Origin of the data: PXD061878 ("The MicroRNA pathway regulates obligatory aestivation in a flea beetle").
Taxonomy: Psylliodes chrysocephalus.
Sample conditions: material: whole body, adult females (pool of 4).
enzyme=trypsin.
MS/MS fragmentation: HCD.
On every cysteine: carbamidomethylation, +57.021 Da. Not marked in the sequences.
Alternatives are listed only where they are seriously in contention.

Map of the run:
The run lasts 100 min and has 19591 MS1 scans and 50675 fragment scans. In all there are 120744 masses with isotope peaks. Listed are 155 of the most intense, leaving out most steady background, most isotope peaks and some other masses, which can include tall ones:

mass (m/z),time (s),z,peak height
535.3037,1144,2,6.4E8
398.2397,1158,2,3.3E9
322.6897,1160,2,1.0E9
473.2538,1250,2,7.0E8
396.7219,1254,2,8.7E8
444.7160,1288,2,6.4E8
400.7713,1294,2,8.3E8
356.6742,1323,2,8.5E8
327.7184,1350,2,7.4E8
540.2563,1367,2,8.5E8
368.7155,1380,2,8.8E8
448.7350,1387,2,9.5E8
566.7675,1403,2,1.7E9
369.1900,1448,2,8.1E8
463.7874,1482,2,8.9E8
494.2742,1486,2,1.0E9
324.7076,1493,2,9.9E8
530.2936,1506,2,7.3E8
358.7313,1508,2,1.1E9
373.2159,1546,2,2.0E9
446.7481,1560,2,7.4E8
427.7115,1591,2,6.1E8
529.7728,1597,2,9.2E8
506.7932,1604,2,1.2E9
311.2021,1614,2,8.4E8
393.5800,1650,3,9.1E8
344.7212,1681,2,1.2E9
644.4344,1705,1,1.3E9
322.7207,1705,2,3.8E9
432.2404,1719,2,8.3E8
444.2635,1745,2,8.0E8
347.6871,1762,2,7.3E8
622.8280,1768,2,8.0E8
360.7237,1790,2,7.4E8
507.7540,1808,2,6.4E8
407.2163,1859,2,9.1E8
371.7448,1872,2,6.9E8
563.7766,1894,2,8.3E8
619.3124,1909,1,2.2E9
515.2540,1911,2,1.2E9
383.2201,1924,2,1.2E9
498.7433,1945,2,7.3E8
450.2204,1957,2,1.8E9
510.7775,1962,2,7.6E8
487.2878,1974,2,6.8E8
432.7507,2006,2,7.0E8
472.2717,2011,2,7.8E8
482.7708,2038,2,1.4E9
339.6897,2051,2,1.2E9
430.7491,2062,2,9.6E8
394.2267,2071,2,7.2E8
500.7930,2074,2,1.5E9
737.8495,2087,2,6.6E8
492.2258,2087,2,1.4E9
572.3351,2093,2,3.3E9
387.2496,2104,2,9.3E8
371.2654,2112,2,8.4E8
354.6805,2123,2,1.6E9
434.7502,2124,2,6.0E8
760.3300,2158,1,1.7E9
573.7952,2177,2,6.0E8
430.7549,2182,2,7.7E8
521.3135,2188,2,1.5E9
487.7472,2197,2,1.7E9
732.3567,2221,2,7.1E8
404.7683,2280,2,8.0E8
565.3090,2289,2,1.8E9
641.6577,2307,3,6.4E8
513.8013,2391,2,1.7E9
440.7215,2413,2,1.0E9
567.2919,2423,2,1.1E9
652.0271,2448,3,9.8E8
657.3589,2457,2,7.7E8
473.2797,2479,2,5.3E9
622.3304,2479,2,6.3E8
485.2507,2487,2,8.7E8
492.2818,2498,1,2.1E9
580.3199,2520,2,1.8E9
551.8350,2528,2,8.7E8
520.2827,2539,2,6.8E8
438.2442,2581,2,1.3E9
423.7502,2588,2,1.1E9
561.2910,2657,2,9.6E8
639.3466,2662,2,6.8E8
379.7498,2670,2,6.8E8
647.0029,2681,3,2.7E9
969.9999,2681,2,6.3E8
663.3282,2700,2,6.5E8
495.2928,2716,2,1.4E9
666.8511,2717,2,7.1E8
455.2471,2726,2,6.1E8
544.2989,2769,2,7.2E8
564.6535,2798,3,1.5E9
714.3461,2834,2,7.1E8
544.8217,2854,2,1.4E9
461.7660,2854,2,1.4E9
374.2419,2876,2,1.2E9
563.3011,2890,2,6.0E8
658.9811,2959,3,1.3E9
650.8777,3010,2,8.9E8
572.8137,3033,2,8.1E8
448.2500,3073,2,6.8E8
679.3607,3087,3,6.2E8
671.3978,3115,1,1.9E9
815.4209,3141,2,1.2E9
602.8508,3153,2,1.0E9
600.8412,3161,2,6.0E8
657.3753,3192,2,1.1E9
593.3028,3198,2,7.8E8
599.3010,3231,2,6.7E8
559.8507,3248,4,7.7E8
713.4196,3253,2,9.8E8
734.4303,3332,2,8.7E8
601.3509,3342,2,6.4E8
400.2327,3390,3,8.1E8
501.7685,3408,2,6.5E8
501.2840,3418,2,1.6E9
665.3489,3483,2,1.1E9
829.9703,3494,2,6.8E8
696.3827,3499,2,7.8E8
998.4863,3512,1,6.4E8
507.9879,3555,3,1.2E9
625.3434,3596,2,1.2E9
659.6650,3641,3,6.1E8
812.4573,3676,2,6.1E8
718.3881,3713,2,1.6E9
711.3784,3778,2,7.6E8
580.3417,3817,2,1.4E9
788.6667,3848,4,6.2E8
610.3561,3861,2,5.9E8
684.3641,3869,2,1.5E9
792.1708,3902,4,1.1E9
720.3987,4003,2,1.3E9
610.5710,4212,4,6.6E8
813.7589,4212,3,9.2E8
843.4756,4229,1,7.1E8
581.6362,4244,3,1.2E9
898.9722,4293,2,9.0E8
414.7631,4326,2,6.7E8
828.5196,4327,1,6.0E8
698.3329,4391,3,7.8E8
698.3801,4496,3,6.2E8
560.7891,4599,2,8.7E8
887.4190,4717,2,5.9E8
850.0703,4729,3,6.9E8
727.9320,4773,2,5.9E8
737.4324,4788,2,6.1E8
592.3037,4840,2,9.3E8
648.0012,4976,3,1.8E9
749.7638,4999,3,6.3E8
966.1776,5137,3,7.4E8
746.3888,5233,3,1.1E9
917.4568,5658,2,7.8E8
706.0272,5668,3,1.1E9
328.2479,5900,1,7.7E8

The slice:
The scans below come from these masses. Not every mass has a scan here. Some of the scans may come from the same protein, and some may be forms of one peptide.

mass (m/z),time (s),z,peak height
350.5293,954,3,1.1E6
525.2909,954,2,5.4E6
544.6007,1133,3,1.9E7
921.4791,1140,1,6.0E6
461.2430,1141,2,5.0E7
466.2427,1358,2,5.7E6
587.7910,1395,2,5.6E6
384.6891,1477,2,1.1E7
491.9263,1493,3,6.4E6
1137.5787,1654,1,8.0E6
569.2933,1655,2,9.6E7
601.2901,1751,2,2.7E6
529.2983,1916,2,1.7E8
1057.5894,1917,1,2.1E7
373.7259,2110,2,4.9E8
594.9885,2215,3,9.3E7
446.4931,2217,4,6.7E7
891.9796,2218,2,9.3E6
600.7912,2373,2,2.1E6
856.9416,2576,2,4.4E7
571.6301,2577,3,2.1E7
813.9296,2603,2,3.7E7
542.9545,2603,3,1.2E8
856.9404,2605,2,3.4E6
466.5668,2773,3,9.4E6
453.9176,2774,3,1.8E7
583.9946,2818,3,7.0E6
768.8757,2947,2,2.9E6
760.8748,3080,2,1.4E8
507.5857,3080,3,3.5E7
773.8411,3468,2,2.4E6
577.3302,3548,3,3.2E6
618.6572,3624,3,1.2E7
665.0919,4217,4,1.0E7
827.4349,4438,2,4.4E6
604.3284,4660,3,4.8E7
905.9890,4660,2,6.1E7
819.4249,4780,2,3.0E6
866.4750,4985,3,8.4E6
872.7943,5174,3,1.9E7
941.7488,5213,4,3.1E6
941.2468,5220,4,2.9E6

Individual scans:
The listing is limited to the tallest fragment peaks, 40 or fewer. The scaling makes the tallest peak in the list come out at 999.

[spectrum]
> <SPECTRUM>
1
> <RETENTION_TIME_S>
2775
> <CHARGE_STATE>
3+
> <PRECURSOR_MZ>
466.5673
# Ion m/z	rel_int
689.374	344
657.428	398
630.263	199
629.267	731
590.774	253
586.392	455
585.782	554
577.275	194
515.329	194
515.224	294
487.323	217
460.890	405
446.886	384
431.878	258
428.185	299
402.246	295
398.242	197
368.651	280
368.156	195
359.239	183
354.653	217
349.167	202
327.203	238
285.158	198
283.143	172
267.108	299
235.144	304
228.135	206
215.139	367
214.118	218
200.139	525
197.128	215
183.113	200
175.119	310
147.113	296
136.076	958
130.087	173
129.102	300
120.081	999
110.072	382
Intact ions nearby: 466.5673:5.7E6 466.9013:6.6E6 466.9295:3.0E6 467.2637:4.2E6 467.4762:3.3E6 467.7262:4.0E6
Peptide call: NIVNEQFILNR and a calcium ion in place of two protons (+37.947 Da), position not fixed by the fragments
Estimated confidence: good, 90%
Alternatives: none in contention
Fragment annotation: 175.119 -> y1 | 402.246 -> y3 | 515.329 -> y4 | 585.782 -> y9^2 | 228.135 -> b2 | 327.203 -> b3 | 577.275 -> y9-17^2 | 200.139 -> a2 | 460.890 -> parent-17^3 | 120.081 -> Imm-F

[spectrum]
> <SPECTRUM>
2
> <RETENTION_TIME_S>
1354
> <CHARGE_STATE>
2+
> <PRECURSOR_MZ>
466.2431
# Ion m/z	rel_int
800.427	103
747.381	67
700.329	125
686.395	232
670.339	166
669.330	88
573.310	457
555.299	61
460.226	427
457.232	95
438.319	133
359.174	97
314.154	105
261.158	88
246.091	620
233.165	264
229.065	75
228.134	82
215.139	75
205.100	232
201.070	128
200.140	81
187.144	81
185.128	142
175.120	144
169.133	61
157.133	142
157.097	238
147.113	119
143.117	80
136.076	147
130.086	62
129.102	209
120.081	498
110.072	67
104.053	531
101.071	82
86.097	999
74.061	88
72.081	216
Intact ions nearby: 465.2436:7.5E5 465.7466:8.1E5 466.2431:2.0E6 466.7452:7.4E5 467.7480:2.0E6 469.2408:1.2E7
Peptide call: MNILNNGR
Estimated confidence: firm, 99%
Alternatives: none in contention
Fragment annotation: 175.120 -> y1 | 460.226 -> y4 | 573.310 -> y5 | 686.395 -> y6 | 246.091 -> b2 | 359.174 -> b3 | 229.065 -> b2-17 | 200.140 -> int NI-28 | 228.134 -> int NI | 86.097 -> Imm-L/I | 104.053 -> Imm-M

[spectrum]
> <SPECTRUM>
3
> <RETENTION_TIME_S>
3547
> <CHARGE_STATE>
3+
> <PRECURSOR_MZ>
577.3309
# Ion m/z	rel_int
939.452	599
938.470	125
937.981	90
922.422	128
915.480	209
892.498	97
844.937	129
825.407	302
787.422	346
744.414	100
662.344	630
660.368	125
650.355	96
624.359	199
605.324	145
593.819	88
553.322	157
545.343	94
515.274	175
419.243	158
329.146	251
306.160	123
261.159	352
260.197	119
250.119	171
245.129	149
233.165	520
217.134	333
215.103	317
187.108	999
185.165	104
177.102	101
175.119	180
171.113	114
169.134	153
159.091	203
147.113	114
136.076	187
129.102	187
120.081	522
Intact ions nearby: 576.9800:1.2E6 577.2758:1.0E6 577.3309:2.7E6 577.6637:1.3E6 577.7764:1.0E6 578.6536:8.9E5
Peptide call: LFVALTGIQYAGAHLR
Estimated confidence: firm, 99%
Alternatives: none in contention
Fragment annotation: 175.119 -> y1 | 553.322 -> y5 | 624.359 -> y6 | 787.422 -> y7 | 915.480 -> y8 | 593.819 -> y11^2 | 650.355 -> y12^2 | 261.159 -> b2 | 233.165 -> a2 | 120.081 -> Imm-F | 136.076 -> Imm-Y
Apparently also in the isolation window: DVNYGWLMR, charge 2, m/z 577.28; its peaks: 215.103 -> b2 | 306.160 -> y2 | 329.146 -> b3 | 419.243 -> y3 | 605.324 -> y4 | 662.344 -> y5 | 825.407 -> y6 | 939.452 -> y7

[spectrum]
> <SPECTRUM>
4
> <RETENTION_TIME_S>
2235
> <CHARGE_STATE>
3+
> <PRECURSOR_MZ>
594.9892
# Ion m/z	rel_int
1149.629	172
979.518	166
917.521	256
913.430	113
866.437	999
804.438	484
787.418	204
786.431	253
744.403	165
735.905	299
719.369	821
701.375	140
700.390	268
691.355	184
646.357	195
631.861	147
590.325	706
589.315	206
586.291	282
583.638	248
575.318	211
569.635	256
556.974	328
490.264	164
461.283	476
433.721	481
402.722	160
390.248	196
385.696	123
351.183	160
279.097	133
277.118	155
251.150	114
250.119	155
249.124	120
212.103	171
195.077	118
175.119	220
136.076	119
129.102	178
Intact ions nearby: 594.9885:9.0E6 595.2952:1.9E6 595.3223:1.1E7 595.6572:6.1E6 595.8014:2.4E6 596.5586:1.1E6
Peptide call: NPTAHLGLIFEEASKR
Estimated confidence: firm, 99%
Alternatives: none in contention
Fragment annotation: 175.119 -> y1 | 390.248 -> y3 | 461.283 -> y4 | 590.325 -> y5 | 719.369 -> y6 | 866.437 -> y7 | 433.721 -> y7^2 | 979.518 -> y8 | 490.264 -> y8^2 | 1149.629 -> y10 | 575.318 -> y10^2 | 631.861 -> y11^2 | 700.390 -> y12^2 | 735.905 -> y13^2 | 786.431 -> y14^2 | 556.974 -> y15^3 | 212.103 -> b2 | 691.355 -> b7 | 804.438 -> b8 | 402.722 -> b8^2 | 917.521 -> b9 | 351.183 -> y6-18^2 | 195.077 -> b2-17 | 787.418 -> b8-17 | 589.315 -> parent-17^3 | 249.124 -> int FE-28 | 251.150 -> int HL | 277.118 -> int FE

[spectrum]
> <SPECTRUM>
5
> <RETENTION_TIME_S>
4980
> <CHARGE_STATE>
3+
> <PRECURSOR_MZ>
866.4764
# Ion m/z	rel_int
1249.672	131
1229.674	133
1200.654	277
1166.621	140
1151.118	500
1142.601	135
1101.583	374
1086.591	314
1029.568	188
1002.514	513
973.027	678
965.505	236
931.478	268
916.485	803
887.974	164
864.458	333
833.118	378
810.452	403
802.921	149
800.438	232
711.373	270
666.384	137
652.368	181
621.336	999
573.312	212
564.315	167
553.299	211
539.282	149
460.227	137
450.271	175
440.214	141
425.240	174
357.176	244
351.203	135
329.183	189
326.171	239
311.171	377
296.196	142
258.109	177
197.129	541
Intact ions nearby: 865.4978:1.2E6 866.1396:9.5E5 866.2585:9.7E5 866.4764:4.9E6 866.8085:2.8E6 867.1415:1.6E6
Peptide call: VPVENLLGGLGNGFKVAMNILNNGR at M+1
Estimated confidence: firm, 99%
Alternatives: none in contention
Fragment annotation: 460.227 -> y4 | 573.312 -> y5 | 800.438 -> y7 | 931.478 -> y8 | 1002.514 -> y9 | 1101.583 -> y10 | 1229.674 -> y11 | 802.921 -> y15^2 | 887.974 -> y17^2 | 916.485 -> y18^2 | 973.027 -> y19^2 | 1029.568 -> y20^2 | 1086.591 -> y21^2 | 1151.118 -> y22^2 | 1200.654 -> y23^2 | 833.118 -> y24^3 | 197.129 -> b2 | 296.196 -> b3 | 425.240 -> b4 | 539.282 -> b5 | 652.368 -> b6 | 1142.601 -> y22-17^2 | 326.171 -> int PVE | 357.176 -> int ENL | 440.214 -> int PVEN | 553.299 -> int PVENL | 666.384 -> int PVENLL

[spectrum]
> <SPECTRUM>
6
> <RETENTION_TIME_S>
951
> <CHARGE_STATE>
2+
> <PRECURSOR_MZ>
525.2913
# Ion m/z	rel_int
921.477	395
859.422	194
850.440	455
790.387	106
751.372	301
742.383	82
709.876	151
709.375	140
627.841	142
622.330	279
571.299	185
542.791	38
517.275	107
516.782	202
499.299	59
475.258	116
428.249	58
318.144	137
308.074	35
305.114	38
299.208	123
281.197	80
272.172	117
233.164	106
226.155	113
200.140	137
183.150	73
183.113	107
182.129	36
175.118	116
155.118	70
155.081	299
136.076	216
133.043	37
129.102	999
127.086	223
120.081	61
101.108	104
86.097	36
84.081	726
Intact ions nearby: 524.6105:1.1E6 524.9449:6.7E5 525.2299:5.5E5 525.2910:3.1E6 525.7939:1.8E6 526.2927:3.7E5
Peptide call: KAVEFATQR
Estimated confidence: firm, 99%
Alternatives: none in contention
Fragment annotation: 175.118 -> y1 | 475.258 -> y4 | 622.330 -> y5 | 751.372 -> y6 | 850.440 -> y7 | 921.477 -> y8 | 200.140 -> b2 | 299.208 -> b3 | 428.249 -> b4 | 182.129 -> b2-18 | 183.113 -> b2-17 | 281.197 -> b3-18 | 101.108 -> a1 | 84.081 -> Imm-K-17 | 120.081 -> Imm-F

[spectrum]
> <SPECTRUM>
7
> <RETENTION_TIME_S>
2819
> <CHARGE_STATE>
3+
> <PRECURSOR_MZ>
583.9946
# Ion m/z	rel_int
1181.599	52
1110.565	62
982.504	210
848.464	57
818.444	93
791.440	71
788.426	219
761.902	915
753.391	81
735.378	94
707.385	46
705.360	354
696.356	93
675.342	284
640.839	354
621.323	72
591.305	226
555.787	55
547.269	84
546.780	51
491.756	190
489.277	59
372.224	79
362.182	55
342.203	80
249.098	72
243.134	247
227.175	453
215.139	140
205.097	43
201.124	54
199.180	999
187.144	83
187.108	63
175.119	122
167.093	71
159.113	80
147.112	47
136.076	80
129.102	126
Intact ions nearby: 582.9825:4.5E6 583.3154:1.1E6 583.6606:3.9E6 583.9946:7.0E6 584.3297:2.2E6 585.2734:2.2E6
Peptide call: IILEVGGKCEFKEVK at M+1
Estimated confidence: good, 90%
Alternatives: none in contention
Fragment annotation: 147.112 -> y1 | 1181.599 -> y10 | 591.305 -> y10^2 | 640.839 -> y11^2 | 705.360 -> y12^2 | 761.902 -> y13^2 | 818.444 -> y14^2 | 227.175 -> b2 | 129.102 -> y1-18 | 696.356 -> y12-18^2 | 753.391 -> y13-17^2 | 199.180 -> a2 | 215.139 -> int LE-28 | 243.134 -> int LE | 342.203 -> int LEV

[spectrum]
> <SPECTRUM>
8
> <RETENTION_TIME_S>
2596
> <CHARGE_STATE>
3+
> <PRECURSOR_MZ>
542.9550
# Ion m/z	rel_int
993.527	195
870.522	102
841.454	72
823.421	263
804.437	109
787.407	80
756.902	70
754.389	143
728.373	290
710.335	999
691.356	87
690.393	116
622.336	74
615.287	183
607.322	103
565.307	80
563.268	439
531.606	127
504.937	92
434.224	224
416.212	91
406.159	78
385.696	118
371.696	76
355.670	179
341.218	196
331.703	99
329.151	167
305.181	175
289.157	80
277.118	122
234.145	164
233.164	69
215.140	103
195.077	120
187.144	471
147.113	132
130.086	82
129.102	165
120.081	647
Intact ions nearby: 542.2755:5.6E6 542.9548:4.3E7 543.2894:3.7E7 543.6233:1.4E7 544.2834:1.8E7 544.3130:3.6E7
Compared with scan 4, this peptide measures about 156.10 Da lighter. The peaks in common include that scan's b7 and b8. Shifted by that mass: scan 4's y3 to 234.145 (y2 here), y4 to 305.181 (y3 here), y5 to 434.224 (y4 here), y6 to 563.268 (y5 here), y7 to 710.335 (y6 here).
Peptide call: NPTAHLGLIFEEASK
Estimated confidence: firm, 99%
Alternatives: none in contention
Fragment annotation: 147.113 -> y1 | 234.145 -> y2 | 305.181 -> y3 | 434.224 -> y4 | 563.268 -> y5 | 710.335 -> y6 | 355.670 -> y6^2 | 823.421 -> y7 | 993.527 -> y9 | 622.336 -> y11^2 | 756.902 -> y14^2 | 504.937 -> y14^3 | 691.356 -> b7 | 804.437 -> b8 | 129.102 -> y1-18 | 130.086 -> y1-17 | 416.212 -> y4-18 | 195.077 -> b2-17 | 787.407 -> b8-17 | 277.118 -> int FE | 406.159 -> int FEE | 120.081 -> Imm-F

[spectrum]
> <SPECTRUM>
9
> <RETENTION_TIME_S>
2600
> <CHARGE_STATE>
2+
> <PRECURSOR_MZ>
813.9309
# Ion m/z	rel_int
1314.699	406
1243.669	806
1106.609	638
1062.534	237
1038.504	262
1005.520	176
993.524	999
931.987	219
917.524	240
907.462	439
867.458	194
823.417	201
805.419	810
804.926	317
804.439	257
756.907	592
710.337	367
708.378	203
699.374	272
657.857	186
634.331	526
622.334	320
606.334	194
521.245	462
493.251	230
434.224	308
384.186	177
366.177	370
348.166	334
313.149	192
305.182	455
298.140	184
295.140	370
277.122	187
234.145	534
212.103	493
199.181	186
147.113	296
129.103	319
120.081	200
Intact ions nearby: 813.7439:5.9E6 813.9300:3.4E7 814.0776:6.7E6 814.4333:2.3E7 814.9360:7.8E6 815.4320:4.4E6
Same neutral mass as scan 8, at another charge and at about the same time. The peaks in common include scan 8's y2, y3, y4, y6, y7, y9, y11^2 and y14^2.
Peptide call: NPTAHLGLIFEEASK
Estimated confidence: firm, 99%
Alternatives: none in contention
Fragment annotation: 147.113 -> y1 | 234.145 -> y2 | 305.182 -> y3 | 434.224 -> y4 | 710.337 -> y6 | 823.417 -> y7 | 993.524 -> y9 | 1106.609 -> y10 | 1243.669 -> y11 | 622.334 -> y11^2 | 1314.699 -> y12 | 657.857 -> y12^2 | 708.378 -> y13^2 | 756.907 -> y14^2 | 212.103 -> b2 | 313.149 -> b3 | 384.186 -> b4 | 521.245 -> b5 | 634.331 -> b6 | 804.439 -> b8 | 917.524 -> b9 | 129.103 -> y1-18 | 699.374 -> y13-18^2 | 295.140 -> b3-18 | 366.177 -> b4-18 | 493.251 -> a5 | 606.334 -> a6 | 804.926 -> parent-18^2 | 805.419 -> parent-17^2 | 120.081 -> Imm-F

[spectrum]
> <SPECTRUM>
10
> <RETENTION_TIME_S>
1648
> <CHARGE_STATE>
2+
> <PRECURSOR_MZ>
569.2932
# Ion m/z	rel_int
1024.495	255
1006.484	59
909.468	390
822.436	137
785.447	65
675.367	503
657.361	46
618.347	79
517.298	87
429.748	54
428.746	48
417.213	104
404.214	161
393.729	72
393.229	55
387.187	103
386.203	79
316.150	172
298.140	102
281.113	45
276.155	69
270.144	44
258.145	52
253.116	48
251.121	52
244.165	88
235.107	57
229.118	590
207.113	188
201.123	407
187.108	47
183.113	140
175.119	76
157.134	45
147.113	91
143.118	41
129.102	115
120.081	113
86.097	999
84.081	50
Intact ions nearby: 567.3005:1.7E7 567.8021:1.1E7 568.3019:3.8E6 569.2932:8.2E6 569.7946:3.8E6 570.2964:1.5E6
Peptide call: IDSFGTIQEK
Estimated confidence: firm, 99%
Alternatives: none in contention
Fragment annotation: 147.113 -> y1 | 276.155 -> y2 | 404.214 -> y3 | 517.298 -> y4 | 618.347 -> y5 | 675.367 -> y6 | 822.436 -> y7 | 909.468 -> y8 | 1024.495 -> y9 | 229.118 -> b2 | 316.150 -> b3 | 129.102 -> y1-18 | 258.145 -> y2-18 | 386.203 -> y3-18 | 387.187 -> y3-17 | 657.361 -> y6-18 | 1006.484 -> y9-18 | 298.140 -> b3-18 | 201.123 -> a2 | 207.113 -> int SF-28 | 235.107 -> int SF | 84.081 -> Imm-K-17 | 86.097 -> Imm-L/I | 120.081 -> Imm-F

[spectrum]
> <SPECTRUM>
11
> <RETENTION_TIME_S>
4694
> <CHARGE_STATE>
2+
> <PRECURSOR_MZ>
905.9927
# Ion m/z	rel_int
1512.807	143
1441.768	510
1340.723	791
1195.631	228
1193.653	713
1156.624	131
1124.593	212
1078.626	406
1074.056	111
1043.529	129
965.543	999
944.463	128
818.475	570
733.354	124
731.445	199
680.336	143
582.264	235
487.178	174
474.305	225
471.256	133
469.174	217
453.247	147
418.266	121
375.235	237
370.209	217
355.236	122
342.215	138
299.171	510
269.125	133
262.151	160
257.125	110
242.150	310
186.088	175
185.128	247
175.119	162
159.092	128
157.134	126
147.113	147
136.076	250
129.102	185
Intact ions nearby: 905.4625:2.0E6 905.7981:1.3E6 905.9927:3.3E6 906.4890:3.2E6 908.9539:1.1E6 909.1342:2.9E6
Peptide call: LANATFDIFSSAVVLSR
Estimated confidence: firm, 99%
Alternatives: none in contention
Fragment annotation: 175.119 -> y1 | 262.151 -> y2 | 375.235 -> y3 | 474.305 -> y4 | 731.445 -> y7 | 818.475 -> y8 | 965.543 -> y9 | 1078.626 -> y10 | 1193.653 -> y11 | 1340.723 -> y12 | 1441.768 -> y13 | 1512.807 -> y14 | 185.128 -> b2 | 299.171 -> b3 | 370.209 -> b4 | 471.256 -> b5 | 733.354 -> b7 | 453.247 -> b5-18 | 157.134 -> a2 | 342.215 -> a4 | 186.088 -> int AN | 257.125 -> int ANA

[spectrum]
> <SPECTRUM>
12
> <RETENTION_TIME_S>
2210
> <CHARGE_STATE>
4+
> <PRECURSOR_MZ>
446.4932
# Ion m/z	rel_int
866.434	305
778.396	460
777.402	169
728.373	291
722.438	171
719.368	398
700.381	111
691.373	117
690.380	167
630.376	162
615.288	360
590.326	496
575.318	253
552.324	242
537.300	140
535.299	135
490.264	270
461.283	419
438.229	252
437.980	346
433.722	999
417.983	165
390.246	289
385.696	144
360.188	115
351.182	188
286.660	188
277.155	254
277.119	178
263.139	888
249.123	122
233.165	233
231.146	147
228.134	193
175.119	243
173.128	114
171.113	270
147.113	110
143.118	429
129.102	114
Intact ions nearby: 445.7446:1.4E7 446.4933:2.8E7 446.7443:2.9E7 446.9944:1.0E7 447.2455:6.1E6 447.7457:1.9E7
Same neutral mass as scan 4, at another charge and at about the same time. Recurring here: scan 4's y3, y4, y5, y6, y7, y7^2, y8^2 and y10^2.
Peptide call: NPTAHLGLIFEEASKR
Estimated confidence: firm, 99%
Alternatives: none in contention
Fragment annotation: 175.119 -> y1 | 390.246 -> y3 | 461.283 -> y4 | 231.146 -> y4^2 | 590.326 -> y5 | 719.368 -> y6 | 360.188 -> y6^2 | 866.434 -> y7 | 433.722 -> y7^2 | 490.264 -> y8^2 | 575.318 -> y10^2 | 417.983 -> y15^4 | 286.660 -> y5-18^2 | 351.182 -> y6-18^2 | 143.118 -> int LG-28 | 171.113 -> int LG | 249.123 -> int FE-28 | 277.119 -> int FE

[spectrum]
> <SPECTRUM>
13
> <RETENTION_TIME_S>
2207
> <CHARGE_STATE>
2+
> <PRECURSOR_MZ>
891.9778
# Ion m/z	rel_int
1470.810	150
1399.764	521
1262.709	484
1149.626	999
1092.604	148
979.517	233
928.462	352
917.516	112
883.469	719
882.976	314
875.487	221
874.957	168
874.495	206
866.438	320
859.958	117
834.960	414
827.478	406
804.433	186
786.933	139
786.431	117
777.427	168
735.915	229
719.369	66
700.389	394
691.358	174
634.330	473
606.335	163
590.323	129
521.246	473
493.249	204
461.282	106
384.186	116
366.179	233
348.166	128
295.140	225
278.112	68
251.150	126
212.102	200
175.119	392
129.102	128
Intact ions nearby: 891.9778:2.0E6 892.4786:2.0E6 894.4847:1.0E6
The same neutral mass as scan 12, at another charge and at about the same time. The peaks in common include scan 12's y1, y4, y5, y6 and y7.
Peptide call: NPTAHLGLIFEEASKR
Estimated confidence: firm, 99%
Alternatives: none in contention
Fragment annotation: 175.119 -> y1 | 461.282 -> y4 | 590.323 -> y5 | 719.369 -> y6 | 866.438 -> y7 | 979.517 -> y8 | 1092.604 -> y9 | 1149.626 -> y10 | 1262.709 -> y11 | 1399.764 -> y12 | 700.389 -> y12^2 | 1470.810 -> y13 | 735.915 -> y13^2 | 786.431 -> y14^2 | 834.960 -> y15^2 | 212.102 -> b2 | 384.186 -> b4 | 521.246 -> b5 | 634.330 -> b6 | 691.358 -> b7 | 804.433 -> b8 | 917.516 -> b9 | 777.427 -> y14-18^2 | 295.140 -> b3-18 | 366.179 -> b4-18 | 493.249 -> a5 | 606.335 -> a6 | 882.976 -> parent-18^2 | 883.469 -> parent-17^2 | 251.150 -> int HL | 786.933 -> y14^2+i

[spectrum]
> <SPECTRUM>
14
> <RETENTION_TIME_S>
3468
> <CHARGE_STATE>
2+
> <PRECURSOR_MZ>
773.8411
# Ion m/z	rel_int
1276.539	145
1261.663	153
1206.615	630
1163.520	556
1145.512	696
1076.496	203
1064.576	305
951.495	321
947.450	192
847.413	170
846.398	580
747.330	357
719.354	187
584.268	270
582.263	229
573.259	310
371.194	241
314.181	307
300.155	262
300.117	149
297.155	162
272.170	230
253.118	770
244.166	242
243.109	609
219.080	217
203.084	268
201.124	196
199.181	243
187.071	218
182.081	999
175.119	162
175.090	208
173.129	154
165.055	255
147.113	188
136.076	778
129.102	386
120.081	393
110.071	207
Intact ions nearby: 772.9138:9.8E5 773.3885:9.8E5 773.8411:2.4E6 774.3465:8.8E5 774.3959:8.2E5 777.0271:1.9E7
Peptide call: MAMLHYVTESMAY
Estimated confidence: firm, 99%
Alternatives: none in contention
Fragment annotation: 182.081 -> y1 | 253.118 -> y2 | 203.084 -> b2 | 584.268 -> b5 | 747.330 -> b6 | 846.398 -> b7 | 947.450 -> b8 | 1076.496 -> b9 | 1163.520 -> b10 | 582.263 -> b10^2 | 1145.512 -> b10-18 | 573.259 -> b10-18^2 | 1276.539 -> b11-18 | 175.090 -> a2 | 173.129 -> int VT-28 | 201.124 -> int VT | 219.080 -> int SM | 110.071 -> Imm-H | 136.076 -> Imm-Y

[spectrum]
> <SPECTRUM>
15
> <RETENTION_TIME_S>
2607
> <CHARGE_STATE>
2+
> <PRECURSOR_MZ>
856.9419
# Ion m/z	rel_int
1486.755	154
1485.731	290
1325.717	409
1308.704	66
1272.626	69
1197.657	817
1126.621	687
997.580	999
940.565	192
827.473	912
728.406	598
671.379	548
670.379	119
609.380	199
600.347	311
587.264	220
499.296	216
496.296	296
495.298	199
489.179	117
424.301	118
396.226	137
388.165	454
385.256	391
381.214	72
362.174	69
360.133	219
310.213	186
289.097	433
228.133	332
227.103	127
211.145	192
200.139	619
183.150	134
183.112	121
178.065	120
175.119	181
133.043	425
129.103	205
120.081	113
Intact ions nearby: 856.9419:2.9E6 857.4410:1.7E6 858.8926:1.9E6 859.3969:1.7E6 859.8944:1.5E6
Peptide call: NLCQAEGIVQTNPLR
Estimated confidence: firm, 99%
Alternatives: none in contention
Fragment annotation: 175.119 -> y1 | 385.256 -> y3 | 499.296 -> y4 | 600.347 -> y5 | 728.406 -> y6 | 827.473 -> y7 | 940.565 -> y8 | 997.580 -> y9 | 1126.621 -> y10 | 1197.657 -> y11 | 1325.717 -> y12 | 228.133 -> b2 | 388.165 -> b3 | 587.264 -> b5 | 200.139 -> a2 | 183.150 -> int PL-28 | 211.145 -> int PL | 289.097 -> int CQ | 360.133 -> int CQA | 489.179 -> int CQAE | 133.043 -> Imm-C(cam)

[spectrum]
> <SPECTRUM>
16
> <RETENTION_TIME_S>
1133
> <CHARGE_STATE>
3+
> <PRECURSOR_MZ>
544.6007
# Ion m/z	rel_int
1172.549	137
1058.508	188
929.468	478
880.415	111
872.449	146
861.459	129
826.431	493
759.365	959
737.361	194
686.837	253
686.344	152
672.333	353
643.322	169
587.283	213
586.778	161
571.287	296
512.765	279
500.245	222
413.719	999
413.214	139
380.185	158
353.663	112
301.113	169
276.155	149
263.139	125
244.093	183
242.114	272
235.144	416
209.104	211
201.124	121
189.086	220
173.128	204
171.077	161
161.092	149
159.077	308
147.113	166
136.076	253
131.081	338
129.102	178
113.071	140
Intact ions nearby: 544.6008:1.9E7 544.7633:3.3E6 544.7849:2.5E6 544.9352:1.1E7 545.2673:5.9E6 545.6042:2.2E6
Peptide call: ASTSLNEGLSTASHEK
Estimated confidence: firm, 99%
Alternatives: none in contention
Fragment annotation: 147.113 -> y1 | 276.155 -> y2 | 413.214 -> y3 | 500.245 -> y4 | 571.287 -> y5 | 672.333 -> y6 | 759.365 -> y7 | 380.185 -> y7^2 | 872.449 -> y8 | 929.468 -> y9 | 1058.508 -> y10 | 1172.549 -> y11 | 586.778 -> y11^2 | 643.322 -> y12^2 | 686.837 -> y13^2 | 737.361 -> y14^2 | 159.077 -> b2 | 129.102 -> y1-18 | 242.114 -> b3-18 | 131.081 -> a2 | 161.092 -> int ST-28 | 171.077 -> int ST-18 | 173.128 -> int SL-28 | 189.086 -> int ST | 201.124 -> int SL | 244.093 -> int NE | 301.113 -> int NEG | 587.283 -> y11^2+i

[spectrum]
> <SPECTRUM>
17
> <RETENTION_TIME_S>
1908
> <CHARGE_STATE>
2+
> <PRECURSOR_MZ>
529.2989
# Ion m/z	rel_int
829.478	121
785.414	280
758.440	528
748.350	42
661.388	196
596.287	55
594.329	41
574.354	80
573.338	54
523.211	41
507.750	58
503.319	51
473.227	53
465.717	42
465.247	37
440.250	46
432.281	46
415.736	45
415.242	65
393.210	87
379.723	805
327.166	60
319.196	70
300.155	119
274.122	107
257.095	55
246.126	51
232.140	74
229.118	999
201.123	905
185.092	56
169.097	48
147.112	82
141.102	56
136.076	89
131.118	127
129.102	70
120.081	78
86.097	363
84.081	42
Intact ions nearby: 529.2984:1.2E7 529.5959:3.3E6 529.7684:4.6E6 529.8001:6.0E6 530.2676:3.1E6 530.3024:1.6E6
Peptide call: DLAPSAALTAK
Estimated confidence: firm, 99%
Alternatives: none in contention
Fragment annotation: 147.112 -> y1 | 319.196 -> y3 | 432.281 -> y4 | 503.319 -> y5 | 574.354 -> y6 | 661.388 -> y7 | 758.440 -> y8 | 379.723 -> y8^2 | 829.478 -> y9 | 415.242 -> y9^2 | 229.118 -> b2 | 300.155 -> b3 | 129.102 -> y1-18 | 201.123 -> a2 | 141.102 -> int AP-28 | 169.097 -> int AP | 185.092 -> int PS | 327.166 -> int APSA | 440.250 -> int PSAAL | 84.081 -> Imm-K-17 | 86.097 -> Imm-L/I

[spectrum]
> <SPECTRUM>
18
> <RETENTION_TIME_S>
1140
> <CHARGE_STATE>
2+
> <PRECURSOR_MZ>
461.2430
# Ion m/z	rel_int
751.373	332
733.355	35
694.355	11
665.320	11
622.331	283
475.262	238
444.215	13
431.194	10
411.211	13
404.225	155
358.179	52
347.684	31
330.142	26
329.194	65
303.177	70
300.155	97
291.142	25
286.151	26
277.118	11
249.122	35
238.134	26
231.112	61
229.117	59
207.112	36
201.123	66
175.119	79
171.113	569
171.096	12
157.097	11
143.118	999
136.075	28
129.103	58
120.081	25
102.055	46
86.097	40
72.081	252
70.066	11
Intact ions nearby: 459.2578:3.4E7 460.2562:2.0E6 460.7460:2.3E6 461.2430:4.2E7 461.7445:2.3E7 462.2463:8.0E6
Relative to scan 6, the neutral mass is about 128.10 Da lighter. Recurring here: that scan's y1, y4, y5 and y6. Shifted by that mass: scan 6's b3 to 171.113 (b2 here), b4 to 300.155 (b3 here).
Peptide call: AVEFATQR
Estimated confidence: firm, 99%
Alternatives: none in contention
Fragment annotation: 175.119 -> y1 | 303.177 -> y2 | 404.225 -> y3 | 475.262 -> y4 | 238.134 -> y4^2 | 622.331 -> y5 | 751.373 -> y6 | 171.113 -> b2 | 300.155 -> b3 | 286.151 -> y2-17 | 733.355 -> y6-18 | 143.118 -> a2 | 201.123 -> int VE-28 | 229.117 -> int VE | 249.122 -> int EF-28 | 277.118 -> int EF | 72.081 -> Imm-V | 102.055 -> Imm-E | 120.081 -> Imm-F

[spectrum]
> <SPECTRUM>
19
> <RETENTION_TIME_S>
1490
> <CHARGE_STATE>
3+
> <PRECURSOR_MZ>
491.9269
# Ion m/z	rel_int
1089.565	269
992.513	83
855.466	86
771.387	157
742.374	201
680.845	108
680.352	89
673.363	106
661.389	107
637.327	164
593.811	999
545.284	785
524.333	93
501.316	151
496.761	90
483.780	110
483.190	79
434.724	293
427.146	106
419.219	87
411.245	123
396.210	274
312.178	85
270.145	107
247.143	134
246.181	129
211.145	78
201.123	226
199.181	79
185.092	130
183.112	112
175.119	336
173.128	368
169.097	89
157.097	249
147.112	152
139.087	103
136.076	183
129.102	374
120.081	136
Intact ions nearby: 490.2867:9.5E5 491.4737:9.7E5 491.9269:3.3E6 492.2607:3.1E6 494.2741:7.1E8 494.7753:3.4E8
Peptide call: LSSPPAMEHLVHR
Estimated confidence: firm, 99%
Alternatives: none in contention
Fragment annotation: 175.119 -> y1 | 312.178 -> y2 | 411.245 -> y3 | 524.333 -> y4 | 661.389 -> y5 | 992.513 -> y8 | 496.761 -> y8^2 | 1089.565 -> y9 | 545.284 -> y9^2 | 593.811 -> y10^2 | 396.210 -> y10^3 | 637.327 -> y11^2 | 680.845 -> y12^2 | 201.123 -> b2 | 183.112 -> b2-18 | 270.145 -> b3-18 | 173.128 -> a2 | 157.097 -> int SP-28 | 169.097 -> int PA | 185.092 -> int SP

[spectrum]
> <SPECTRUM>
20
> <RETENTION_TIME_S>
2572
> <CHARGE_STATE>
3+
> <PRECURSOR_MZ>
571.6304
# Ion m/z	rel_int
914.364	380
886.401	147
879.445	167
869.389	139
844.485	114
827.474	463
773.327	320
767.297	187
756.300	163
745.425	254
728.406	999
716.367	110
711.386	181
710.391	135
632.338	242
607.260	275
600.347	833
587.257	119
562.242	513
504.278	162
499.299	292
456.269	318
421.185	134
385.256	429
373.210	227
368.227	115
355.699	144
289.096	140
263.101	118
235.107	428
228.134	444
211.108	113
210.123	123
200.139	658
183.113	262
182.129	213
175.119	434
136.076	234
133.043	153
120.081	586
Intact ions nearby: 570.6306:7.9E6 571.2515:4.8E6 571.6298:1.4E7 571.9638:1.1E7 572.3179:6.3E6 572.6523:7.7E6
The same neutral mass as scan 15, in a different charge state. Shared peaks include that scan's b2, b5, y1, y3, y4, y5, y6 and y7.
Peptide call: NLCQAEGIVQTNPLR
Estimated confidence: firm, 99%
Alternatives: none in contention
Fragment annotation: 175.119 -> y1 | 385.256 -> y3 | 499.299 -> y4 | 600.347 -> y5 | 728.406 -> y6 | 827.474 -> y7 | 228.134 -> b2 | 587.257 -> b5 | 773.327 -> b7 | 886.401 -> b8 | 368.227 -> y3-17 | 710.391 -> y6-18 | 355.699 -> y6-18^2 | 210.123 -> b2-18 | 211.108 -> b2-17 | 756.300 -> b7-17 | 869.389 -> b8-17 | 200.139 -> a2 | 289.096 -> int CQ | 133.043 -> Imm-C(cam)
Apparently also in the isolation window: EKADLSVQVIQLSER, charge 3, m/z 572.32; its peaks: 504.278 -> y4 | 632.338 -> y5 | 745.425 -> y6 | 844.485 -> y7

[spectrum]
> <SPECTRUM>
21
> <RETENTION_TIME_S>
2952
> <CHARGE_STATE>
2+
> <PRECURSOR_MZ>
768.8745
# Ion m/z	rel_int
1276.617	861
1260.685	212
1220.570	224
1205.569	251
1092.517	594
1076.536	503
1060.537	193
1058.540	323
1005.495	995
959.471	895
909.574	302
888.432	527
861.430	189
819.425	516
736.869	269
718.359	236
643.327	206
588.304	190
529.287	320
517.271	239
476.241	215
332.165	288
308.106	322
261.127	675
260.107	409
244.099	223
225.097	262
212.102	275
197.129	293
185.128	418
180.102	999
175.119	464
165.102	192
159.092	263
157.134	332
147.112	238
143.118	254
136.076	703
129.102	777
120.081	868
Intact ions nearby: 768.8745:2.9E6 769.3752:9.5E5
Peptide call: LM[Oxidation]AEAWTLEATER
Estimated confidence: firm, 99%
Alternatives: none in contention
Fragment annotation: 175.119 -> y1 | 476.241 -> y4 | 718.359 -> y6 | 819.425 -> y7 | 1005.495 -> y8 | 1076.536 -> y9 | 1205.569 -> y10 | 1276.617 -> y11 | 261.127 -> b2 | 332.165 -> b3 | 1058.540 -> y9-18 | 197.129 -> b2-64 | 736.869 -> parent-64^2 | 159.092 -> Imm-W

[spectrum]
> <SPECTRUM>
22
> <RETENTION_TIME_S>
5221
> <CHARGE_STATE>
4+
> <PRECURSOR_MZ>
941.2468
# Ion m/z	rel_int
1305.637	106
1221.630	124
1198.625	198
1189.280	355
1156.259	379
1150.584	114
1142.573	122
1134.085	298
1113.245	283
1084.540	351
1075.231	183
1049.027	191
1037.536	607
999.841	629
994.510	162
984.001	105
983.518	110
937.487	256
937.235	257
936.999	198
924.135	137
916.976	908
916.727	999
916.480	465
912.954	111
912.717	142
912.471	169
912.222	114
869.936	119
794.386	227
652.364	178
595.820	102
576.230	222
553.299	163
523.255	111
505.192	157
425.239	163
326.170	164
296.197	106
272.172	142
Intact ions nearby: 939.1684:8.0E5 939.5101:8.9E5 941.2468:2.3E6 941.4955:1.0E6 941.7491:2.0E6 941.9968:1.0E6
Peptide call: VPVENLLGGLGNGFKVAMNILNNGRFGMAAALSGTMK
Estimated confidence: good, 90%
Alternatives: none in contention
Fragment annotation: 523.255 -> y5 | 869.936 -> y17^2 | 1049.027 -> y20^2 | 1084.540 -> y21^2 | 1134.085 -> y22^2 | 924.135 -> y27^3 | 999.841 -> y30^3 | 1037.536 -> y31^3 | 1075.231 -> y32^3 | 1113.245 -> y33^3 | 1156.259 -> y34^3 | 1189.280 -> y35^3 | 1221.630 -> y36^3 | 916.480 -> y36^4 | 296.197 -> b3 | 425.239 -> b4 | 652.364 -> b6 | 936.999 -> parent-17^4 | 326.170 -> int PVE | 553.299 -> int PVENL | 916.727 -> y36^4+i | 916.976 -> y36^4+2i

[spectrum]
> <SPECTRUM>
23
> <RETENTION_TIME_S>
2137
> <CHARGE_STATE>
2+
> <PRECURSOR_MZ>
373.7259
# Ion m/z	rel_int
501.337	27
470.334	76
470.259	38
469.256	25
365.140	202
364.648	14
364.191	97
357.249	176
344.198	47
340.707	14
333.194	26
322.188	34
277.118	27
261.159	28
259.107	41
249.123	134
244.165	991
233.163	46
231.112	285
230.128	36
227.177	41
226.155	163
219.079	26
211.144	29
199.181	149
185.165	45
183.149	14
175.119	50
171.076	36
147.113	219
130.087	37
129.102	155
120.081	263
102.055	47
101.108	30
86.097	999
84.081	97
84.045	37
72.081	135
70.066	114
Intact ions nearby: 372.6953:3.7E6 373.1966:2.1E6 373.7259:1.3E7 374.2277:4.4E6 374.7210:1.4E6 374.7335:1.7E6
Peptide call: unidentified

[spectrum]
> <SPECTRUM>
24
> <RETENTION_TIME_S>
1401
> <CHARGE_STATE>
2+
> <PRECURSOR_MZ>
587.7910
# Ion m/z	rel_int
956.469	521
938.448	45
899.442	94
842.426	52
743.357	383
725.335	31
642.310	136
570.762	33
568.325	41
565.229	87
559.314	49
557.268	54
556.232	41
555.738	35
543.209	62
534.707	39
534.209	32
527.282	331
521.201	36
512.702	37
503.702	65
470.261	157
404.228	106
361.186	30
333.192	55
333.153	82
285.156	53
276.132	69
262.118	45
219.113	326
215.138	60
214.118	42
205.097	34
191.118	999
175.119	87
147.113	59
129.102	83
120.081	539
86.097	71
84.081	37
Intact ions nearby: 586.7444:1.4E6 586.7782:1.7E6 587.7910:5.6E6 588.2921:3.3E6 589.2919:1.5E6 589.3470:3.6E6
Peptide call: AFGGVTN[Deamidated]GPPEK
Estimated confidence: firm, 99%
Alternatives: none in contention
Fragment annotation: 147.113 -> y1 | 470.261 -> y4 | 527.282 -> y5 | 642.310 -> y6 | 743.357 -> y7 | 842.426 -> y8 | 956.469 -> y10 | 219.113 -> b2 | 276.132 -> b3 | 333.153 -> b4 | 129.102 -> y1-18 | 191.118 -> a2 | 205.097 -> int FG | 214.118 -> int GGV | 262.118 -> int FGG | 361.186 -> int FGGV | 84.081 -> Imm-K-17 | 120.081 -> Imm-F

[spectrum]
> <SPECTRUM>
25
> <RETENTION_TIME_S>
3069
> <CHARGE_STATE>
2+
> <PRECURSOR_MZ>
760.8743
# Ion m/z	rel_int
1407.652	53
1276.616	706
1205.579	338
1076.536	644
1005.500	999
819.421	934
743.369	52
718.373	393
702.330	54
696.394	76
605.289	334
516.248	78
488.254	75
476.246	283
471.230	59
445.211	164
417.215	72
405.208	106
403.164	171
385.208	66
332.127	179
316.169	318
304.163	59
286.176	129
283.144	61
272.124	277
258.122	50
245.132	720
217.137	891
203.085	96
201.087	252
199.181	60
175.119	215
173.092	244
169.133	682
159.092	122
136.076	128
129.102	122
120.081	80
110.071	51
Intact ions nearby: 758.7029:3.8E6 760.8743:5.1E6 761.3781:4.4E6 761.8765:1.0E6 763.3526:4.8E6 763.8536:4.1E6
Against scan 21, this peptide measures about 16.00 Da lighter. Shared peaks include scan 21's y1, y4, y6, y7, y8, y9, y10 and y11. Moved by the same mass: that scan's b2 to 245.132, b3 to 316.169.
Peptide call: LMAEAWTLEATER
Estimated confidence: firm, 99%
Alternatives: none in contention
Fragment annotation: 175.119 -> y1 | 304.163 -> y2 | 405.208 -> y3 | 476.246 -> y4 | 605.289 -> y5 | 718.373 -> y6 | 819.421 -> y7 | 1005.500 -> y8 | 1076.536 -> y9 | 1205.579 -> y10 | 1276.616 -> y11 | 1407.652 -> y12 | 245.132 -> b2 | 316.169 -> b3 | 445.211 -> b4 | 516.248 -> b5 | 702.330 -> b6 | 217.137 -> a2 | 417.215 -> a4 | 488.254 -> a5 | 173.092 -> int AT | 201.087 -> int AE | 203.085 -> int MA | 258.122 -> int AW | 272.124 -> int AEA | 332.127 -> int MAE | 403.164 -> int MAEA | 159.092 -> Imm-W

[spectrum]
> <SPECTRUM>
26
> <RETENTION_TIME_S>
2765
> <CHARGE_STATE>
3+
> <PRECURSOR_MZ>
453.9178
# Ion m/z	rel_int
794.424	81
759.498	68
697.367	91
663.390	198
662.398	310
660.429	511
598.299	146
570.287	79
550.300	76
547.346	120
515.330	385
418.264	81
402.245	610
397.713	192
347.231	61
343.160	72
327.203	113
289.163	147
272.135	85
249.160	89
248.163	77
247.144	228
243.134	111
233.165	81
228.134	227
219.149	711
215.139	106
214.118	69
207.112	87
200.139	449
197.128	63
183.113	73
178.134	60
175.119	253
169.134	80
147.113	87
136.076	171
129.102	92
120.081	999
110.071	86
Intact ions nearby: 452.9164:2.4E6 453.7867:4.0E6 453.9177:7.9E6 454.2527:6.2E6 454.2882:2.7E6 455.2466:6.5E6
Against scan 1, this peptide measures about 37.95 Da lighter. Shared peaks include scan 1's b2, b3, y1, y3 and y4.
Peptide call: NIVNEQFILNR
Estimated confidence: firm, 99%
Alternatives: none in contention
Fragment annotation: 175.119 -> y1 | 289.163 -> y2 | 402.245 -> y3 | 515.330 -> y4 | 662.398 -> y5 | 228.134 -> b2 | 327.203 -> b3 | 570.287 -> b5 | 272.135 -> y2-17 | 200.139 -> a2 | 214.118 -> int VN | 343.160 -> int VNE | 120.081 -> Imm-F
Apparently also in the isolation window: FVLSIVTK, charge 2, m/z 453.79; its peaks: 147.113 -> y1 | 247.144 -> b2 | 347.231 -> y3 | 547.346 -> y5 | 660.429 -> y6 | 759.498 -> y7

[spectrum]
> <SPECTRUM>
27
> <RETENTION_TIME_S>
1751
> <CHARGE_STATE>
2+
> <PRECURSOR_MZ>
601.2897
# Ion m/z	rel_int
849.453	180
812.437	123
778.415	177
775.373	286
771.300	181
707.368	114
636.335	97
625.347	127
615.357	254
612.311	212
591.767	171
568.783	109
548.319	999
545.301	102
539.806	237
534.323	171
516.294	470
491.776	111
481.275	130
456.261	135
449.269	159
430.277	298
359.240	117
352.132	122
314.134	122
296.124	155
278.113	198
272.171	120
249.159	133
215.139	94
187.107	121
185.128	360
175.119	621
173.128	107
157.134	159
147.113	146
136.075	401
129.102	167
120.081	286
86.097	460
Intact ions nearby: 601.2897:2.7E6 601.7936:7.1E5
Peptide call: FGM[Oxidation]AAALSGTMK at M+1
Estimated confidence: fair, 80%
Alternatives: none in contention
Fragment annotation: 147.113 -> y1 | 636.335 -> y6 | 707.368 -> y7 | 778.415 -> y8 | 849.453 -> y9 | 352.132 -> b3 | 129.102 -> y1-18 | 86.097 -> Imm-L/I | 120.081 -> Imm-F

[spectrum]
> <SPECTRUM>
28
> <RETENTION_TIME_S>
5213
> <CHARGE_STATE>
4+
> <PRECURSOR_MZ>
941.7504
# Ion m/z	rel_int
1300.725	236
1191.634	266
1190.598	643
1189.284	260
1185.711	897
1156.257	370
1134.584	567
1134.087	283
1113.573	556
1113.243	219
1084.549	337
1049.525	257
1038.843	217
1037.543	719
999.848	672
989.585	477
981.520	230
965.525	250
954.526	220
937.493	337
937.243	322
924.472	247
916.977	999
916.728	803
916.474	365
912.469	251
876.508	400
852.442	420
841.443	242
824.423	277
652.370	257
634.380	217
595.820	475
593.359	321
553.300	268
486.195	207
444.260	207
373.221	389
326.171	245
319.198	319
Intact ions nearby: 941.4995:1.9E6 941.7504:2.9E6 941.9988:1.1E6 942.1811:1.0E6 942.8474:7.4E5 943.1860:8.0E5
Peptide call: VPVENLLGGLGNGFKVAMNILNNGRFGMAAALSGTMK at M+2
Estimated confidence: tentative, 50%
Alternatives: VPVENLLGGLGN[Deamidated]GFKVAMNILNNGRFGMAAALSGTMK at M+1 - speculative, 5%
A deamidated peptide is hard to tell from a heavier isotope of the unmodified one.
Fragment annotation (top candidate): 1084.549 -> y21^2 | 1134.087 -> y22^2 | 999.848 -> y30^3 | 1037.543 -> y31^3 | 1113.243 -> y33^3 | 1156.257 -> y34^3 | 1189.284 -> y35^3 | 652.370 -> b6 | 326.171 -> int PVE | 553.300 -> int PVENL | 1113.573 -> y33^3+i | 1134.584 -> y22^2+i

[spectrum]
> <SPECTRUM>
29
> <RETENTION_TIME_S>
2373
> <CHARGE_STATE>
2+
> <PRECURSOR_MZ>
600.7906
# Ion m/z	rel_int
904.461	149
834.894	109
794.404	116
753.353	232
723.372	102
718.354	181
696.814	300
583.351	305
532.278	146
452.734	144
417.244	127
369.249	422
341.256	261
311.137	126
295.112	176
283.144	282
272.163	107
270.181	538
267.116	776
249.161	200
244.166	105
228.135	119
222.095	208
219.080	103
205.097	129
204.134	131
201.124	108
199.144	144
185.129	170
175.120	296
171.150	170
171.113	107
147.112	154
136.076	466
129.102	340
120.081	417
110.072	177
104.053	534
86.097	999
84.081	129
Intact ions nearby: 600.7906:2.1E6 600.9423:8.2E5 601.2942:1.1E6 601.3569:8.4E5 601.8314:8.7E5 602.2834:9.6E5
Peptide call: FGMAAALSGTM[Oxidation]K
Estimated confidence: good, 90%
Alternatives: none in contention
Fragment annotation: 147.112 -> y1 | 723.372 -> y7 | 794.404 -> y8 | 205.097 -> b2 | 129.102 -> y1-18 | 272.163 -> int ALS | 84.081 -> Imm-K-17 | 86.097 -> Imm-L/I | 104.053 -> Imm-M | 120.081 -> Imm-F

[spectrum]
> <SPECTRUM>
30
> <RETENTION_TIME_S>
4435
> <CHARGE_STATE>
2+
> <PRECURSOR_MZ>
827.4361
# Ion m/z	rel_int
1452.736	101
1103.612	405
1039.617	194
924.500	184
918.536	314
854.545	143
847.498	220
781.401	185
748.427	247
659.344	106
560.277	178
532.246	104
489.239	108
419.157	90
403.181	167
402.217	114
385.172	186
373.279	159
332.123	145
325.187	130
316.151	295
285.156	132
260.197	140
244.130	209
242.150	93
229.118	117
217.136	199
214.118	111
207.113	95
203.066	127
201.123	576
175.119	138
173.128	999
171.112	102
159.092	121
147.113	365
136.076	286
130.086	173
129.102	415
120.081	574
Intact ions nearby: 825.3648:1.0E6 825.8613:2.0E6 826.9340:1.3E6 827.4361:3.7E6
Peptide call: SIDSFGQAVEM[Oxidation]VLIK at M+1
Estimated confidence: firm, 99%
Alternatives: none in contention
Fragment annotation: 147.113 -> y1 | 260.197 -> y2 | 373.279 -> y3 | 748.427 -> y6 | 847.498 -> y7 | 918.536 -> y8 | 1103.612 -> y10 | 1452.736 -> y13 | 201.123 -> b2 | 316.151 -> b3 | 403.181 -> b4 | 129.102 -> y1-18 | 130.086 -> y1-17 | 1039.617 -> y10-64 | 385.172 -> b4-18 | 173.128 -> a2 | 171.112 -> int AV | 203.066 -> int DS | 229.118 -> int ID | 489.239 -> int EM[Oxidation]VL | 120.081 -> Imm-F

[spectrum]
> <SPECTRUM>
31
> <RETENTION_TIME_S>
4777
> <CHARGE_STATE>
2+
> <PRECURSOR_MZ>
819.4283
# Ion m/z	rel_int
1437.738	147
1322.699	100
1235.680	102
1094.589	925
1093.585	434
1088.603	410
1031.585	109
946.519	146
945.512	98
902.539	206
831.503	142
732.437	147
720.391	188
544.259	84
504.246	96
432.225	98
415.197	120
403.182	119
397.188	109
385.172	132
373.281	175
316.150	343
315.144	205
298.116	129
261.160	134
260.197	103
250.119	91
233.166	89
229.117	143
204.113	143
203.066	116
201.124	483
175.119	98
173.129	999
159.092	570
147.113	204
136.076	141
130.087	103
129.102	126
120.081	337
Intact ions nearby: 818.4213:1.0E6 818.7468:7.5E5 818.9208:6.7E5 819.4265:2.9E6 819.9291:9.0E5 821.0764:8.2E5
Peptide call: SIDSFGQ[Deamidated]AVEMVLIK
Estimated confidence: firm, 99%
Alternatives: none in contention
Fragment annotation: 147.113 -> y1 | 260.197 -> y2 | 373.281 -> y3 | 732.437 -> y6 | 831.503 -> y7 | 902.539 -> y8 | 1031.585 -> y9 | 1088.603 -> y10 | 1235.680 -> y11 | 1322.699 -> y12 | 1437.738 -> y13 | 201.124 -> b2 | 316.150 -> b3 | 403.182 -> b4 | 129.102 -> y1-18 | 130.087 -> y1-17 | 385.172 -> b4-18 | 173.129 -> a2 | 203.066 -> int DS | 229.117 -> int ID | 120.081 -> Imm-F

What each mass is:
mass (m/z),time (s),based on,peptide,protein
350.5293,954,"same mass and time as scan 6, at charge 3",KAVEFATQR,"Very long-chain specific acyl-CoA dehydrogenase, mitochondrial (A0A9P0CMP5)"
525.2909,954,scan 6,KAVEFATQR,"Very long-chain specific acyl-CoA dehydrogenase, mitochondrial (A0A9P0CMP5)"
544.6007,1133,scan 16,ASTSLNEGLSTASHEK,"Very long-chain specific acyl-CoA dehydrogenase, mitochondrial (A0A9P0CMP5)"
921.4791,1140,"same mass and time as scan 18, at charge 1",AVEFATQR,"Very long-chain specific acyl-CoA dehydrogenase, mitochondrial (A0A9P0CMP5)"
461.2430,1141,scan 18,AVEFATQR,"Very long-chain specific acyl-CoA dehydrogenase, mitochondrial (A0A9P0CMP5)"
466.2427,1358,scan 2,MNILNNGR,"Very long-chain specific acyl-CoA dehydrogenase, mitochondrial (A0A9P0CMP5)"
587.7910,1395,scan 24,AFGGVTN[Deamidated]GPPEK,"Very long-chain specific acyl-CoA dehydrogenase, mitochondrial (A0A9P0CMP5)"
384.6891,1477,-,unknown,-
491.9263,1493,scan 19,LSSPPAMEHLVHR,"Very long-chain specific acyl-CoA dehydrogenase, mitochondrial (A0A9P0CMP5)"
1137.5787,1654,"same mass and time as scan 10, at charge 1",IDSFGTIQEK,"Very long-chain specific acyl-CoA dehydrogenase, mitochondrial (A0A9P0CMP5)"
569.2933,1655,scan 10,IDSFGTIQEK,"Very long-chain specific acyl-CoA dehydrogenase, mitochondrial (A0A9P0CMP5)"
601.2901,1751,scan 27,FGM[Oxidation]AAALSGTMK at M+1 (uncertain),"Very long-chain specific acyl-CoA dehydrogenase, mitochondrial (A0A9P0CMP5), if the peptide is right"
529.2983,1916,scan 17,DLAPSAALTAK,"Very long-chain specific acyl-CoA dehydrogenase, mitochondrial (A0A9P0CMP5)"
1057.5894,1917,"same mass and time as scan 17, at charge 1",DLAPSAALTAK,"Very long-chain specific acyl-CoA dehydrogenase, mitochondrial (A0A9P0CMP5)"
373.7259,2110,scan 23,unknown,-
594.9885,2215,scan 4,NPTAHLGLIFEEASKR,"Very long-chain specific acyl-CoA dehydrogenase, mitochondrial (A0A9P0CMP5)"
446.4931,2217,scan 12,NPTAHLGLIFEEASKR,"Very long-chain specific acyl-CoA dehydrogenase, mitochondrial (A0A9P0CMP5)"
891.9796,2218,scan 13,NPTAHLGLIFEEASKR,"Very long-chain specific acyl-CoA dehydrogenase, mitochondrial (A0A9P0CMP5)"
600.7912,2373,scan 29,FGMAAALSGTM[Oxidation]K,"Very long-chain specific acyl-CoA dehydrogenase, mitochondrial (A0A9P0CMP5)"
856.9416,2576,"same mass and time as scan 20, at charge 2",NLCQAEGIVQTNPLR,"Very long-chain specific acyl-CoA dehydrogenase, mitochondrial (A0A9P0CMP5)"
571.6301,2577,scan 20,NLCQAEGIVQTNPLR,"Very long-chain specific acyl-CoA dehydrogenase, mitochondrial (A0A9P0CMP5)"
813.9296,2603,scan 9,NPTAHLGLIFEEASK,"Very long-chain specific acyl-CoA dehydrogenase, mitochondrial (A0A9P0CMP5)"
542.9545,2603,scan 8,NPTAHLGLIFEEASK,"Very long-chain specific acyl-CoA dehydrogenase, mitochondrial (A0A9P0CMP5)"
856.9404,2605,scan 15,NLCQAEGIVQTNPLR,"Very long-chain specific acyl-CoA dehydrogenase, mitochondrial (A0A9P0CMP5)"
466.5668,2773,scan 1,NIVNEQFILNR + a calcium ion in place of two protons (+37.947 Da) (site open),"Very long-chain specific acyl-CoA dehydrogenase, mitochondrial (A0A9P0CMP5)"
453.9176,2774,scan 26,NIVNEQFILNR,"Very long-chain specific acyl-CoA dehydrogenase, mitochondrial (A0A9P0CMP5)"
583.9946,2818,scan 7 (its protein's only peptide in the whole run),IILEVGGKCEFKEVK at M+1,Large ribosomal subunit protein uL16m (A0A9P0GI06) (rests on one peptide)
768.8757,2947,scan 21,LM[Oxidation]AEAWTLEATER,"Very long-chain specific acyl-CoA dehydrogenase, mitochondrial (A0A9P0CMP5)"
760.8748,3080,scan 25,LMAEAWTLEATER,"Very long-chain specific acyl-CoA dehydrogenase, mitochondrial (A0A9P0CMP5)"
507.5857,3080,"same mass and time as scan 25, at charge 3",LMAEAWTLEATER,"Very long-chain specific acyl-CoA dehydrogenase, mitochondrial (A0A9P0CMP5)"
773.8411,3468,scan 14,MAMLHYVTESMAY,"Very long-chain specific acyl-CoA dehydrogenase, mitochondrial (A0A9P0CMP5)"
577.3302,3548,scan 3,LFVALTGIQYAGAHLR,"Very long-chain specific acyl-CoA dehydrogenase, mitochondrial (A0A9P0CMP5)"
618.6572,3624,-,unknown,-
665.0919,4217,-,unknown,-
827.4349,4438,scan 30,SIDSFGQAVEM[Oxidation]VLIK at M+1,"Very long-chain specific acyl-CoA dehydrogenase, mitochondrial (A0A9P0CMP5)"
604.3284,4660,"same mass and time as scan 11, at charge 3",LANATFDIFSSAVVLSR,"Very long-chain specific acyl-CoA dehydrogenase, mitochondrial (A0A9P0CMP5)"
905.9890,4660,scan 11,LANATFDIFSSAVVLSR,"Very long-chain specific acyl-CoA dehydrogenase, mitochondrial (A0A9P0CMP5)"
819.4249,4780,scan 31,SIDSFGQ[Deamidated]AVEMVLIK,"Very long-chain specific acyl-CoA dehydrogenase, mitochondrial (A0A9P0CMP5)"
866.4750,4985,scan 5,VPVENLLGGLGNGFKVAMNILNNGR at M+1,"Very long-chain specific acyl-CoA dehydrogenase, mitochondrial (A0A9P0CMP5)"
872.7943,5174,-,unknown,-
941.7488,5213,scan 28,VPVENLLGGLGNGFKVAMNILNNGRFGMAAALSGTMK at M+2 (only a guess),"Very long-chain specific acyl-CoA dehydrogenase, mitochondrial (A0A9P0CMP5), if the peptide is right"
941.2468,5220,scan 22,VPVENLLGGLGNGFKVAMNILNNGRFGMAAALSGTMK,"Very long-chain specific acyl-CoA dehydrogenase, mitochondrial (A0A9P0CMP5)"

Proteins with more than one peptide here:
- Scans 1, 2, 3, 4, 5, 6, 8, 9, 10, 11, 12, 13, 14, 15, 16, 17, 18, 19, 20, 21, 22, 24, 25, 26, 29, 30 and 31: 20 peptides of Very long-chain specific acyl-CoA dehydrogenase, mitochondrial (PSYICH_LOCUS4411, A0A9P0CMP5). These scans cover residues 263-274, 293-329, 334-342, 349-358, 362-374, 446-461, 469-484, 491-529, 533-589 and 615-629 of its 630 residues. Scans 27 and 28 may belong here too.